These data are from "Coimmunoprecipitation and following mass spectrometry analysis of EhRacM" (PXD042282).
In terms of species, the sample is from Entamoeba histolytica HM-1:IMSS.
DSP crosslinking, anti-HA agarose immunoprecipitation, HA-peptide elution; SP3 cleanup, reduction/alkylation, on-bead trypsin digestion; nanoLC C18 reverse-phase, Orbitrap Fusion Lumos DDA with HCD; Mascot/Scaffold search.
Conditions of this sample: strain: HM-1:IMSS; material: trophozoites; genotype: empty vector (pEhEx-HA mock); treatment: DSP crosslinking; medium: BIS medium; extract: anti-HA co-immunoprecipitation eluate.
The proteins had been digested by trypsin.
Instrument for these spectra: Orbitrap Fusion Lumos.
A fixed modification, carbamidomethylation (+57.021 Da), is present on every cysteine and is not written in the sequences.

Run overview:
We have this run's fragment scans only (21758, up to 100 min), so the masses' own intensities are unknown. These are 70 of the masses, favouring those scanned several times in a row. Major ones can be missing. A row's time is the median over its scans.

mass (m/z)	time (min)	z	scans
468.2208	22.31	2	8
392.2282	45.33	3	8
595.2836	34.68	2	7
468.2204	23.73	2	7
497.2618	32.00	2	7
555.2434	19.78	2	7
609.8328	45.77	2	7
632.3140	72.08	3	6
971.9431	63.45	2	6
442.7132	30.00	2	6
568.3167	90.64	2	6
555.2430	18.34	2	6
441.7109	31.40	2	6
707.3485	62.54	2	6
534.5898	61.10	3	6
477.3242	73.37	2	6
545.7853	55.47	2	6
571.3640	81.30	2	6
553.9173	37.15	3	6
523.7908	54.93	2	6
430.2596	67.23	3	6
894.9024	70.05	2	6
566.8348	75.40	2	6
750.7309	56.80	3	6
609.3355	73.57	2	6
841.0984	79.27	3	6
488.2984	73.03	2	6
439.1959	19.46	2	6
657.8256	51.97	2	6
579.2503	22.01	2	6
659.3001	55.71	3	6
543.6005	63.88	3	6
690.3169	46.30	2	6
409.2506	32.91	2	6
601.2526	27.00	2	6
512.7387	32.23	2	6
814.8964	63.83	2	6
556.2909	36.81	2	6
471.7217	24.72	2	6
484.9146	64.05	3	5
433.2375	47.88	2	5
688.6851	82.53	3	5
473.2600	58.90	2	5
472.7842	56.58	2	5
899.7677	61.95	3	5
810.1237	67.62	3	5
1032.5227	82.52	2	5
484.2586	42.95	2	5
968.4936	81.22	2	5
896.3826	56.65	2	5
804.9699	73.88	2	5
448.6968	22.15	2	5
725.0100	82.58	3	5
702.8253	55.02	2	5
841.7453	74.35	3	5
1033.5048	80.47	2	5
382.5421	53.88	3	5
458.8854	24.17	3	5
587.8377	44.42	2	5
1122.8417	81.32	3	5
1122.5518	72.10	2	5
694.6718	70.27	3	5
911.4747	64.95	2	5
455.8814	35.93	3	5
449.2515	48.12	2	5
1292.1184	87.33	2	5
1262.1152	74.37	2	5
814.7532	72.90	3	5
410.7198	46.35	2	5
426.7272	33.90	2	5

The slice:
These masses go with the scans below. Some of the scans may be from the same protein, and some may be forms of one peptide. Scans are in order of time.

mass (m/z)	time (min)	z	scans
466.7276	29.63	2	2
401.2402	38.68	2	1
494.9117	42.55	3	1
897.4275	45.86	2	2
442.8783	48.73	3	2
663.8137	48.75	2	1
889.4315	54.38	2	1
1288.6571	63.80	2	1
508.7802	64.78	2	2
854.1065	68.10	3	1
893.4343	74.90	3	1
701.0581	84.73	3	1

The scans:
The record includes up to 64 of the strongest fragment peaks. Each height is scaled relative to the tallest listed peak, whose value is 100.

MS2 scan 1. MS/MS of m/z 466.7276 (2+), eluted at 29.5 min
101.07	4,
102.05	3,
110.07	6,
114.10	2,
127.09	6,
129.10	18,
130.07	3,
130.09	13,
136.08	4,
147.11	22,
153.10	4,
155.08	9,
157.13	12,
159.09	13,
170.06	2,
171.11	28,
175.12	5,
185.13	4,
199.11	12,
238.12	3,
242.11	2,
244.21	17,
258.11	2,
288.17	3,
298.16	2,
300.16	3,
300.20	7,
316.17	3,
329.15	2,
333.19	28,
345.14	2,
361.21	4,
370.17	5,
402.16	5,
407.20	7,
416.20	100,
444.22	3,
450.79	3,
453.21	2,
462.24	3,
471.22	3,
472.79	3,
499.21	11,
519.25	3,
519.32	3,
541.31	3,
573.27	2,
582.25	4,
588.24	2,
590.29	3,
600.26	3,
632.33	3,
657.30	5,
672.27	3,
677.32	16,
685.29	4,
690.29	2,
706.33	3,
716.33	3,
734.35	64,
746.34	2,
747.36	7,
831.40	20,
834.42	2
Call: TPGSQEWK
Confidence in the match: 0.99
Not ruled out: none found
Marked peaks: 101.07 [Q immonium], 102.05 [E immonium], 127.09 [PG-CO internal], 129.10 [y1-H2O], 130.09 [y1-NH3], 147.11 [y1], 155.08 [PG internal], 159.09 [W immonium], 171.11 [a2], 199.11 [b2], 238.12 [b3-H2O], 242.11 [PGS internal], 258.11 [QE internal], 316.17 [y2-NH3], 333.19 [y2], 345.14 [SQE internal], 370.17 [PGSQ internal], 402.16 [GSQE internal], 407.20 [y7-H2O^2+], 416.20 [y7^2+], 444.22 [y3-H2O], 453.21 [b5-H2O], 462.24 [y3], 471.22 [b5], 499.21 [PGSQE internal], 573.27 [y4-NH3], 582.25 [b6-H2O], 590.29 [y4], 600.26 [b6], 677.32 [y5], 685.29 [PGSQEW internal], 716.33 [y6-H2O], 734.35 [y6], 831.40 [y7]

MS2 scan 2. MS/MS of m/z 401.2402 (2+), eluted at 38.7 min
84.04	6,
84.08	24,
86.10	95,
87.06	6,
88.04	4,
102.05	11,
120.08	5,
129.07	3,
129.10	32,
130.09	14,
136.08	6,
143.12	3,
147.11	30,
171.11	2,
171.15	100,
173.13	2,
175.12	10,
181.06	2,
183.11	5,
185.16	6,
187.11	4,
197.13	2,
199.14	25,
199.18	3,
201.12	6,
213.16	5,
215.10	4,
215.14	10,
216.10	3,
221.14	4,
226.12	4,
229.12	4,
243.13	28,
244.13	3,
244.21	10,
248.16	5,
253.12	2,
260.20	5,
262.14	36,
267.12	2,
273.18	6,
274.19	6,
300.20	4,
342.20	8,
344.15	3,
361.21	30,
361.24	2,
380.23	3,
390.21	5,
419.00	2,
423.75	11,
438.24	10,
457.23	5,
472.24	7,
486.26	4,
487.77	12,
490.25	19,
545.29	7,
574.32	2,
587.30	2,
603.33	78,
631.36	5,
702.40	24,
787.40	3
Call: VVLEVDK
Confidence in the match: 0.99
Not ruled out: none found
Marked peaks: 84.04 [E-H2O immonium], 84.08 [K-NH3 immonium], 86.10 [L/I immonium], 88.04 [D immonium], 102.05 [E immonium], 129.10 [y1-H2O], 130.09 [y1-NH3], 147.11 [y1], 171.15 [a2], 185.16 [VL-CO internal], 187.11 [VD-CO internal], 199.14 [b2], 201.12 [EV-CO internal], 213.16 [VL internal], 215.10 [VD internal], 215.14 [LE-CO internal], 229.12 [EV internal], 243.13 [LE internal], 244.13 [y2-H2O], 262.14 [y2], 342.20 [VLE internal], 344.15 [EVD internal], 361.21 [y3], 457.23 [LEVD internal], 472.24 [y4-H2O], 490.25 [y4], 603.33 [y5], 702.40 [y6]

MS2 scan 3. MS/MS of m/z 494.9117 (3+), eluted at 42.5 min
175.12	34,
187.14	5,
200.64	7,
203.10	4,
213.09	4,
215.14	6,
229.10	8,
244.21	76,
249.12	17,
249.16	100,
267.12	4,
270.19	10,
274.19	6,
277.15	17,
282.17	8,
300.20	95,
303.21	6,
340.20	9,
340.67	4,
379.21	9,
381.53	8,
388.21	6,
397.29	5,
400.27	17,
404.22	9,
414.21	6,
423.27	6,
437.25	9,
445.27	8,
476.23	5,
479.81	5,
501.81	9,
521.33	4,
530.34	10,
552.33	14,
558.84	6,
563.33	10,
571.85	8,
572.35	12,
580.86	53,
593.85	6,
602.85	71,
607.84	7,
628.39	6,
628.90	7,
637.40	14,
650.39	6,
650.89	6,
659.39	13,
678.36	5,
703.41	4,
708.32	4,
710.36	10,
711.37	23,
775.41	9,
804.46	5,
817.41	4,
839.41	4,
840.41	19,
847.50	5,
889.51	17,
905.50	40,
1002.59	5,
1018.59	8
Call: YLHM[Oxidation]FPDYPKR
Confidence in the match: 0.99
Not ruled out: none found
Marked peaks: 175.12 [y1], 200.64 [y3^2+], 249.16 [a2], 277.15 [b2], 282.17 [y4^2+], 303.21 [y2], 388.21 [y6^2+], 400.27 [y3], 414.21 [b3], 563.33 [y4], 678.36 [y5], 708.32 [b5], 775.41 [y6]

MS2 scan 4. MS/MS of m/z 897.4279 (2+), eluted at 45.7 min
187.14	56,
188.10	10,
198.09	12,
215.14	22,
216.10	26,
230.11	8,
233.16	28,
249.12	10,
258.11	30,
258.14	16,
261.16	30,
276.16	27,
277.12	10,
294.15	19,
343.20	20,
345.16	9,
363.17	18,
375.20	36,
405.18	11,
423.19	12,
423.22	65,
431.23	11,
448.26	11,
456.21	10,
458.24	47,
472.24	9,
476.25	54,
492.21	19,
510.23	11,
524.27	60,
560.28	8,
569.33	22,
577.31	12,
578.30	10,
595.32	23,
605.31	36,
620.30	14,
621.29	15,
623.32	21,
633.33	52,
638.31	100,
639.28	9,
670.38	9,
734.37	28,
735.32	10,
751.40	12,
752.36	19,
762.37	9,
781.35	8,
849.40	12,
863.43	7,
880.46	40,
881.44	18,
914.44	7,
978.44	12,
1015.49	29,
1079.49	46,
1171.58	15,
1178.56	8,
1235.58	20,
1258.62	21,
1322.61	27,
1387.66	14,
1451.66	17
Call: TLQESGVTEDTPIEM[Oxidation]K
Confidence in the match: 0.99
Not ruled out: none found
Marked peaks: 187.14 [a2], 215.14 [b2], 258.14 [GVT internal], 277.12 [y2-NH3], 294.15 [y2], 343.20 [b3], 405.18 [y3-H2O], 423.19 [y3], 472.24 [b4], 569.33 [y5-CH4SO], 633.33 [y5], 670.38 [y6-CH4SO], 734.37 [y6], 781.35 [y14-H2O^2+], 849.40 [y7], 914.44 [y8-CH4SO], 978.44 [y8], 1015.49 [y9-CH4SO], 1079.49 [y9], 1171.58 [y11-CH4SO], 1178.56 [y10], 1235.58 [y11], 1258.62 [y12-CH4SO], 1322.61 [y12], 1387.66 [y13-CH4SO], 1451.66 [y13]

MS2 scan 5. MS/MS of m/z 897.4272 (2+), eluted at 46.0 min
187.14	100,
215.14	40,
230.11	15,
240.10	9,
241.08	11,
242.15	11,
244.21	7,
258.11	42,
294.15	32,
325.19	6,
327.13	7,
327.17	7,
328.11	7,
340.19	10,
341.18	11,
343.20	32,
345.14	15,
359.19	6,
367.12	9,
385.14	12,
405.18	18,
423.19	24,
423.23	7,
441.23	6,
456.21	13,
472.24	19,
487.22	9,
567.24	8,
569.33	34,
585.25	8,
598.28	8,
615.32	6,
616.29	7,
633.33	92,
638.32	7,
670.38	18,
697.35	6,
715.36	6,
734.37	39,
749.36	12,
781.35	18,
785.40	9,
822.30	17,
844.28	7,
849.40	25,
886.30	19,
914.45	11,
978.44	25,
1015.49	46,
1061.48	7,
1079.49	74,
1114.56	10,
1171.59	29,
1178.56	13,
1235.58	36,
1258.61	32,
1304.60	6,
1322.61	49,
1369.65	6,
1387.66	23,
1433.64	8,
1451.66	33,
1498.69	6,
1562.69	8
The same precursor as scan 4 and at about the same time. Recurring here: that scan's y6, y7, y8, y9, y10, y11, y12 and y13.
Call: TLQESGVTEDTPIEM[Oxidation]K
Confidence in the match: 0.99
Not ruled out: none found
Marked peaks: 187.14 [a2], 215.14 [b2], 230.11 [QE-CO internal], 240.10 [QE-H2O internal], 242.15 [LQ internal], 258.11 [QE internal], 294.15 [y2], 325.19 [b3-H2O], 327.13 [QES-H2O internal], 340.19 [PIE internal], 343.20 [b3], 345.14 [QES internal], 359.19 [y3-CH4SO], 405.18 [y3-H2O], 423.19 [y3], 441.23 [TPIE internal], 472.24 [b4], 487.22 [PIEM[Oxidation] internal], 569.33 [y5-CH4SO], 598.28 [b6-H2O], 615.32 [y5-H2O], 616.29 [b6], 633.33 [y5], 670.38 [y6-CH4SO], 697.35 [b7-H2O], 715.36 [b7], 734.37 [y6], 781.35 [y14-H2O^2+], 785.40 [y7-CH4SO], 849.40 [y7], 914.45 [y8-CH4SO], 978.44 [y8], 1015.49 [y9-CH4SO], 1061.48 [y9-H2O], 1079.49 [y9], 1114.56 [y10-CH4SO], 1171.59 [y11-CH4SO], 1178.56 [y10], 1235.58 [y11], 1258.61 [y12-CH4SO], 1304.60 [y12-H2O], 1322.61 [y12], 1387.66 [y13-CH4SO], 1433.64 [y13-H2O], 1451.66 [y13], 1562.69 [y14-NH3]

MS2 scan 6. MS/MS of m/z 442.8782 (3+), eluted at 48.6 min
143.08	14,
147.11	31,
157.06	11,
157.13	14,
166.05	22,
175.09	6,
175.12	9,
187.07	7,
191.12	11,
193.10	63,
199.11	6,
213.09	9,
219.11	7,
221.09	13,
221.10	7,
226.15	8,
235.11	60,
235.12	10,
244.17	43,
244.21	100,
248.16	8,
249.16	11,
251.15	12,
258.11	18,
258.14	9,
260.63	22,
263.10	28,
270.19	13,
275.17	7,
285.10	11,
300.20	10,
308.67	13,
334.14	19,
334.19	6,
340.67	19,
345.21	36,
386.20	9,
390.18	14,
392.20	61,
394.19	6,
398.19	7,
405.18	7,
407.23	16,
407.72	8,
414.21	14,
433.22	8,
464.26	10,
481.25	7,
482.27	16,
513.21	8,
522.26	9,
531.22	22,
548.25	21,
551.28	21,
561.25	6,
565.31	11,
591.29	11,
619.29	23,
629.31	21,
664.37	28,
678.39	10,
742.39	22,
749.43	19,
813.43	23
Against scan 3, this peptide measures about 156.10 Da lighter. The peaks in common include scan 3's b3. Moved by the same mass: scan 3's y2 to 147.11 (y1 here), y3 to 244.17 (y2 here), y4 to 407.23 (y3 here), y5 to 522.26 (y4 here).
Call: YLHM[Oxidation]FPDYPK
Confidence in the match: 0.90
Not ruled out: none found
Marked peaks: 147.11 [y1], 226.15 [y2-H2O], 244.17 [y2], 249.16 [a2], 407.23 [y3], 414.21 [b3], 522.26 [y4], 561.25 [b4]

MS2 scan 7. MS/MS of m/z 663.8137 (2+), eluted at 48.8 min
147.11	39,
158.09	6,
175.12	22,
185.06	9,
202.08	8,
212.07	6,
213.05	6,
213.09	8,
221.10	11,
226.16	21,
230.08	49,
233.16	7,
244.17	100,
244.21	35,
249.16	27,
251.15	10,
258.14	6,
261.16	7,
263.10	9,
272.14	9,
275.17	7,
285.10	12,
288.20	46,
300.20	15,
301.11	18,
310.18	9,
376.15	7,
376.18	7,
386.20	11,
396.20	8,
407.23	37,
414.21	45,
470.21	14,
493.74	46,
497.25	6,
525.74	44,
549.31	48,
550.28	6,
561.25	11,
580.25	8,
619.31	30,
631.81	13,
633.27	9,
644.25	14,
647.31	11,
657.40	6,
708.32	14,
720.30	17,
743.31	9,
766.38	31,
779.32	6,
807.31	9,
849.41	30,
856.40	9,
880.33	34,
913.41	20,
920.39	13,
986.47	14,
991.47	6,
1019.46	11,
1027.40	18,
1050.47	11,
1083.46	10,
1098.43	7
Same neutral mass as scan 6, at another charge and at about the same time. The peaks in common include that scan's b3, b4, y1, y2 and y3.
Call: YLHM[Oxidation]FPDYPK
Confidence in the match: 0.99
Not ruled out: none found
Marked peaks: 147.11 [y1], 226.16 [y2-H2O], 244.17 [y2], 249.16 [a2], 396.20 [b3-H2O], 407.23 [y3], 414.21 [b3], 493.74 [y8-CH4SO^2+], 497.25 [b4-CH4SO], 525.74 [y8^2+], 561.25 [b4], 619.31 [y5], 631.81 [prec-CH4SO^2+], 708.32 [b5], 766.38 [y6], 849.41 [y7-CH4SO], 856.40 [b7-CH4SO], 913.41 [y7], 920.39 [b7], 986.47 [y8-CH4SO], 1019.46 [b8-CH4SO], 1050.47 [y8], 1083.46 [b8]

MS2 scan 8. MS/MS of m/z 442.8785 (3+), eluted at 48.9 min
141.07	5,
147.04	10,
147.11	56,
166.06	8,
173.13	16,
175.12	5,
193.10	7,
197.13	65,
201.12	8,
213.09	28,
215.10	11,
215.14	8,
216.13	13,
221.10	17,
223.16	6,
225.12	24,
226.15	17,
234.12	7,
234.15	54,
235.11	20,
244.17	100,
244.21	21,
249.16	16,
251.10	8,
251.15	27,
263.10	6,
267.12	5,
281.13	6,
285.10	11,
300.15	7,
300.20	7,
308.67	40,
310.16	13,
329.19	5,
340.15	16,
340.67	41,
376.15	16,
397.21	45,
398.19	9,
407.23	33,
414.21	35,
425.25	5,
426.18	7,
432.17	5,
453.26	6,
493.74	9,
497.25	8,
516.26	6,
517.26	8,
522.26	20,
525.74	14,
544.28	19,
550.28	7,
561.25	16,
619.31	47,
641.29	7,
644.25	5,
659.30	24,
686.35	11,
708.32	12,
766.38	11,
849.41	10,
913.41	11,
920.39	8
Same neutral mass as scan 7, in a different charge state and at about the same time. The peaks in common include that scan's b7, y1, y2, y3, y5, y6, y7 and y8^2+.
Call: YLHM[Oxidation]FPDYPK
Confidence in the match: 0.99
Not ruled out: none found
Marked peaks: 147.11 [y1], 226.15 [y2-H2O], 244.17 [y2], 249.16 [a2], 281.13 [b4^2+], 310.16 [y5^2+], 376.15 [PDY internal], 398.19 [LHM[Oxidation] internal], 407.23 [y3], 414.21 [b3], 432.17 [HM[Oxidation]F internal], 493.74 [y8-CH4SO^2+], 497.25 [b4-CH4SO], 522.26 [y4], 525.74 [y8^2+], 561.25 [b4], 619.31 [y5], 708.32 [b5], 766.38 [y6], 849.41 [y7-CH4SO], 913.41 [y7], 920.39 [b7]

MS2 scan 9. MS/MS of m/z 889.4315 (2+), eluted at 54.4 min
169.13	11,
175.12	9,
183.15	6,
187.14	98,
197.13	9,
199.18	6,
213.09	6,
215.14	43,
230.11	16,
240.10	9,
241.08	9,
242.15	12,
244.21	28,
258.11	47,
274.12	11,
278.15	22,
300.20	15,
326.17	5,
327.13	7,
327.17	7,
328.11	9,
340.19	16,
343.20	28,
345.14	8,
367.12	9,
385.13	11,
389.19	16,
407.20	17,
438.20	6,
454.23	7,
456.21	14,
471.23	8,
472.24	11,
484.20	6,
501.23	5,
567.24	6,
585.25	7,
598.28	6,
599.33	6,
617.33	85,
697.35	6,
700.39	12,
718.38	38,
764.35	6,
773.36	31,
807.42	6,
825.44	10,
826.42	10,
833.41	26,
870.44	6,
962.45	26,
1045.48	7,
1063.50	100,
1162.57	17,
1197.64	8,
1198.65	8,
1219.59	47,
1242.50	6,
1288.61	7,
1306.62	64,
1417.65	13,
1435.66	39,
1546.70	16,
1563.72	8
Compared with scan 5, this peptide measures about 15.99 Da lighter. Recurring here: that scan's b2, b3 and b4. Shifted by that mass: that scan's y2 to 278.15, y3 to 407.20, y5 to 617.33, y6 to 718.38, y7 to 833.41.
Call: TLQESGVTEDTPIEMK
Confidence in the match: 0.99
Not ruled out: none found
Marked peaks: 187.14 [a2], 197.13 [b2-H2O], 215.14 [b2], 230.11 [QE-CO internal], 240.10 [QE-H2O internal], 242.15 [LQ internal], 258.11 [QE internal], 278.15 [y2], 326.17 [b3-NH3], 327.13 [QES-H2O internal], 340.19 [PIE internal], 343.20 [b3], 345.14 [QES internal], 389.19 [y3-H2O], 407.20 [y3], 454.23 [b4-H2O], 471.23 [PIEM internal], 472.24 [b4], 598.28 [b6-H2O], 599.33 [y5-H2O], 617.33 [y5], 697.35 [b7-H2O], 718.38 [y6], 773.36 [y14-H2O^2+], 833.41 [y7], 962.45 [y8], 1045.48 [y9-H2O], 1063.50 [y9], 1162.57 [y10], 1219.59 [y11], 1288.61 [y12-H2O], 1306.62 [y12], 1417.65 [y13-H2O], 1435.66 [y13], 1546.70 [y14-NH3], 1563.72 [y14]

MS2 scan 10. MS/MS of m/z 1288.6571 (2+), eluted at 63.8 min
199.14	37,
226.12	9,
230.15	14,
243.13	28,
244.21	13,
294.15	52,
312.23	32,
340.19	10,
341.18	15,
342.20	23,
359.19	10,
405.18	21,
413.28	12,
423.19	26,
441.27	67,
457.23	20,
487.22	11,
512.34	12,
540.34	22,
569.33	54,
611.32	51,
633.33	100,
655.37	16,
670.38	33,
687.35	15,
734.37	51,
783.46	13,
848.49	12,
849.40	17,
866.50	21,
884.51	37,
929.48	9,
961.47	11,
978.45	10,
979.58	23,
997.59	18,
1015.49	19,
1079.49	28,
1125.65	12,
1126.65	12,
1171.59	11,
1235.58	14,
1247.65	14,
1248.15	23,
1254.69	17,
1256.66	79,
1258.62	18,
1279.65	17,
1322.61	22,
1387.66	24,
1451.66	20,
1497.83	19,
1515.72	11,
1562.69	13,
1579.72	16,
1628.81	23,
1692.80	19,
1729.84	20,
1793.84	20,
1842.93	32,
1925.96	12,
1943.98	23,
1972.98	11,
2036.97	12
Relative to scan 4, the neutral mass is about 782.46 Da heavier. Shared peaks include scan 4's y5, y6, y7, y8, y9, y11, y12 and y13. Moved by the same mass: that scan's b2 to 997.59 (b9 here), b3 to 1125.65 (b10 here), b4 to 1254.69 (b11 here).
Call: VVLEVDKTLQESGVTEDTPIEM[Oxidation]K
Confidence in the match: 0.99
Not ruled out: none found
Marked peaks: 199.14 [b2], 230.15 [y2-CH4SO], 243.13 [LE internal], 294.15 [y2], 312.23 [b3], 340.19 [PIE internal], 342.20 [VLE internal], 359.19 [y3-CH4SO], 405.18 [y3-H2O], 413.28 [a4], 423.19 [y3], 441.27 [b4], 457.23 [LEVD internal], 487.22 [PIEM[Oxidation] internal], 512.34 [a5], 540.34 [b5], 569.33 [y5-CH4SO], 633.33 [y5], 655.37 [b6], 670.38 [y6-CH4SO], 734.37 [y6], 783.46 [b7], 849.40 [y7], 866.50 [b8-H2O], 884.51 [b8], 929.48 [y17-CH4SO^2+], 961.47 [y17^2+], 978.45 [y8], 979.58 [b9-H2O], 997.59 [b9], 1015.49 [y9-CH4SO], 1079.49 [y9], 1125.65 [b10], 1126.65 [b10 isotope], 1171.59 [y11-CH4SO], 1235.58 [y11], 1254.69 [b11], 1256.66 [prec-CH4SO^2+], 1258.62 [y12-CH4SO], 1279.65 [prec-H2O^2+], 1322.61 [y12], 1387.66 [y13-CH4SO], 1451.66 [y13], 1497.83 [b14], 1515.72 [y14-CH4SO], 1562.69 [y14-NH3], 1579.72 [y14], 1628.81 [y15-CH4SO], 1692.80 [y15], 1729.84 [y16-CH4SO], 1793.84 [y16], 1842.93 [b17], 1925.96 [b18-H2O], 1943.98 [b18], 1972.98 [y18-CH4SO], 2036.97 [y18]

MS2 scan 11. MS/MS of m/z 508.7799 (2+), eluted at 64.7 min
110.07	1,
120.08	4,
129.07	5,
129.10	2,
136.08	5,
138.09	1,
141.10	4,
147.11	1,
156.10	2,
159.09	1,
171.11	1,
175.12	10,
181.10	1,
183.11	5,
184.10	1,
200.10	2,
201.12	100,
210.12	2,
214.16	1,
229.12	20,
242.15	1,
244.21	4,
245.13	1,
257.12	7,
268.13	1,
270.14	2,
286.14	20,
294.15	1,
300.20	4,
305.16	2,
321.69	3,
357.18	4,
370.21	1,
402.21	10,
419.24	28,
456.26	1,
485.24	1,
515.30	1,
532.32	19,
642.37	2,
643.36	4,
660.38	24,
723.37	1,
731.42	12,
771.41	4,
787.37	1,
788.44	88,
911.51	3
Call: DLGAQLPFR
Confidence in the match: 0.99
Not ruled out: none found
Marked peaks: 120.08 [F immonium], 129.07 [GA internal], 171.11 [LG internal], 175.12 [y1], 200.10 [AQ internal], 201.12 [a2], 214.16 [QL-CO internal], 229.12 [b2], 242.15 [QL internal], 245.13 [PF internal], 257.12 [GAQ internal], 268.13 [b3-H2O], 286.14 [b3], 305.16 [y2-NH3], 357.18 [b4], 370.21 [LGAQ internal], 402.21 [y3-NH3], 419.24 [y3], 485.24 [b5], 515.30 [y4-NH3], 532.32 [y4], 643.36 [y5-NH3], 660.38 [y5], 731.42 [y6], 771.41 [y7-NH3], 788.44 [y7]

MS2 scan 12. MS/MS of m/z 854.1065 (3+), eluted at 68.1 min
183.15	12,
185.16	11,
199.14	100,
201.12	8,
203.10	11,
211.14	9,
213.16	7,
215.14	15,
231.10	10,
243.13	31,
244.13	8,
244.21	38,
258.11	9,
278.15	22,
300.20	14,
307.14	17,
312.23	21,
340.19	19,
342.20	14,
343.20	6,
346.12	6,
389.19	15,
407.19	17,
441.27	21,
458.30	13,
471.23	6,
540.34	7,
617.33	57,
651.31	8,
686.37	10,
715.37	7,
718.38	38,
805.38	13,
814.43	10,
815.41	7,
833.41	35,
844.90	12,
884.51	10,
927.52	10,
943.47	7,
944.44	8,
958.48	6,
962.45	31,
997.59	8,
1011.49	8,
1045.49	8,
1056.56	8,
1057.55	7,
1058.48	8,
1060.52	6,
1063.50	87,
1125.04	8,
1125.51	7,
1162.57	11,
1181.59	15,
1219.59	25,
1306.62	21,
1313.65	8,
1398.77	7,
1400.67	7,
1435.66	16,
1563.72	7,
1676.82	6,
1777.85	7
Against scan 10, the neutral mass is about 16.00 Da lighter. Recurring here: that scan's b2, b3, b4, b5, b8 and b9. Moved by the same mass: that scan's y2 to 278.15, y3 to 407.19, y5 to 617.33, y6 to 718.38, y7 to 833.41.
Call: VVLEVDKTLQESGVTEDTPIEMK
Confidence in the match: 0.99
Not ruled out: none found
Marked peaks: 183.15 [PI-CO internal], 185.16 [VL-CO internal], 199.14 [b2], 201.12 [VT internal], 203.10 [TE-CO internal], 211.14 [PI internal], 213.16 [VL internal], 215.14 [TL internal], 231.10 [TE internal], 243.13 [LE internal], 244.13 [DK internal], 258.11 [QE internal], 278.15 [y2], 312.23 [b3], 340.19 [PIE internal], 342.20 [VLE internal], 343.20 [VDK internal], 346.12 [TED internal], 389.19 [y3-H2O], 407.19 [y3], 441.27 [b4], 471.23 [PIEM internal], 540.34 [b5], 617.33 [y5], 718.38 [y6], 833.41 [y7], 884.51 [b8], 944.44 [y8-H2O], 962.45 [y8], 997.59 [b9], 1045.49 [y9-H2O], 1060.52 [y19^2+], 1063.50 [y9], 1125.04 [y20^2+], 1162.57 [y10], 1181.59 [y21^2+], 1219.59 [y11], 1306.62 [y12], 1435.66 [y13], 1563.72 [y14], 1676.82 [y15], 1777.85 [y16]

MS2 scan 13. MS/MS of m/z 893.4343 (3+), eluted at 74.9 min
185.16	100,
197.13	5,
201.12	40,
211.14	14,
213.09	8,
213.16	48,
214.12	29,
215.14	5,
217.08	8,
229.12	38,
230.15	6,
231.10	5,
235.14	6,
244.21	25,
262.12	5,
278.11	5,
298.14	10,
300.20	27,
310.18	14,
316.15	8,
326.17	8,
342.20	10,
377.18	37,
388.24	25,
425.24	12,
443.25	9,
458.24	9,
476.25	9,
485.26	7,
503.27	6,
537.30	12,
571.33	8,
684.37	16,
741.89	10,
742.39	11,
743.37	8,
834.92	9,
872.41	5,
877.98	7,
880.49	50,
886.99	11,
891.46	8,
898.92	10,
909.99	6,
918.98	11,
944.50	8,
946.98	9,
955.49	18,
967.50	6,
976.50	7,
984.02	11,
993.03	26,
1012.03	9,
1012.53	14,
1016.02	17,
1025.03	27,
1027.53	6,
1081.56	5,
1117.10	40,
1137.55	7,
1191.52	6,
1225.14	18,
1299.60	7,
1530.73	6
Call: IVETIYVHEFGDM[Oxidation]TM[Oxidation]PVFNLYK
Confidence in the match: 0.90
Not ruled out: none found
Marked peaks: 185.16 [a2], 213.16 [b2], 310.18 [y2], 342.20 [b3], 425.24 [b4-H2O], 443.25 [b4], 458.24 [PVFN internal], 537.30 [y4], 571.33 [PVFNL internal], 684.37 [y5], 880.49 [y7], 1027.53 [y8], 1530.73 [y13-CH4SO]

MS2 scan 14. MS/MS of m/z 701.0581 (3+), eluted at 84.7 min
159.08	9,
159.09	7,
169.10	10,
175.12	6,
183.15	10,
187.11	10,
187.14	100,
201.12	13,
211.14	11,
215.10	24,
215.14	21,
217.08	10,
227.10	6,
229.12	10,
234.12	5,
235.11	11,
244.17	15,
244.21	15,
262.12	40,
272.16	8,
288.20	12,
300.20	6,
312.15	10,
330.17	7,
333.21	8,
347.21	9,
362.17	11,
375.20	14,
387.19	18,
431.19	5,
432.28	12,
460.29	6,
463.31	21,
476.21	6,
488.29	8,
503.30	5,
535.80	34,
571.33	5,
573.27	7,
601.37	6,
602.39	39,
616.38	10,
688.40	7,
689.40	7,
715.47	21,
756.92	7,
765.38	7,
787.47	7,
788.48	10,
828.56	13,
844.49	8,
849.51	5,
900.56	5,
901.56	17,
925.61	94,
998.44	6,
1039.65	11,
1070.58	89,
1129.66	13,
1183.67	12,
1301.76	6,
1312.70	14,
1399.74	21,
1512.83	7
Call: TLGGFLLSEIPEIDKAEIR
Confidence in the match: 0.99
Not ruled out: none found
Marked peaks: 175.12 [y1], 187.14 [a2], 215.14 [b2], 244.17 [a3], 262.12 [GGF internal], 272.16 [b3], 288.20 [y2], 312.15 [LSE-H2O internal], 330.17 [LSE internal], 375.20 [LGGF internal], 488.29 [y4], 535.80 [y9^2+], 571.33 [b6-H2O], 616.38 [y5], 756.92 [y13^2+], 844.49 [y7], 1070.58 [y9], 1183.67 [y10], 1312.70 [y11], 1399.74 [y12], 1512.83 [y13]

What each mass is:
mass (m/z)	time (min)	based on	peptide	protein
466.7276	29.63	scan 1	TPGSQEWK	Steroid 5-alpha reductase, putative (C4M2S8)
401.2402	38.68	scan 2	VVLEVDK	Steroid 5-alpha reductase, putative (C4M2S8)
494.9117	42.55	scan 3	YLHM[Oxidation]FPDYPKR	Steroid 5-alpha reductase, putative (C4M2S8)
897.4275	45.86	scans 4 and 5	TLQESGVTEDTPIEM[Oxidation]K	Steroid 5-alpha reductase, putative (C4M2S8)
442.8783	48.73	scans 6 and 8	YLHM[Oxidation]FPDYPK	Steroid 5-alpha reductase, putative (C4M2S8)
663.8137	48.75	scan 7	YLHM[Oxidation]FPDYPK	Steroid 5-alpha reductase, putative (C4M2S8)
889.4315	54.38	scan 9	TLQESGVTEDTPIEMK	Steroid 5-alpha reductase, putative (C4M2S8)
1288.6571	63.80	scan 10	VVLEVDKTLQESGVTEDTPIEM[Oxidation]K	Steroid 5-alpha reductase, putative (C4M2S8)
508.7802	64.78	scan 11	DLGAQLPFR	Steroid 5-alpha reductase, putative (C4M2S8)
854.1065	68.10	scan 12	VVLEVDKTLQESGVTEDTPIEMK	Steroid 5-alpha reductase, putative (C4M2S8)
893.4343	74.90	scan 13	IVETIYVHEFGDM[Oxidation]TM[Oxidation]PVFNLYK	Steroid 5-alpha reductase, putative (C4M2S8)
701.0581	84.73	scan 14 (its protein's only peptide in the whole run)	TLGGFLLSEIPEIDKAEIR	Uncharacterized protein (C4M1F6) (rests on one peptide)

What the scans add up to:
- Scans 1, 2, 3, 4, 5, 6, 7, 8, 9, 10, 11, 12 and 13: 8 peptides of Steroid 5-alpha reductase, putative (EHI_076870, C4M2S8). These scans cover residues 50-81, 128-149, 203-210 and 267-277 of its 285 residues.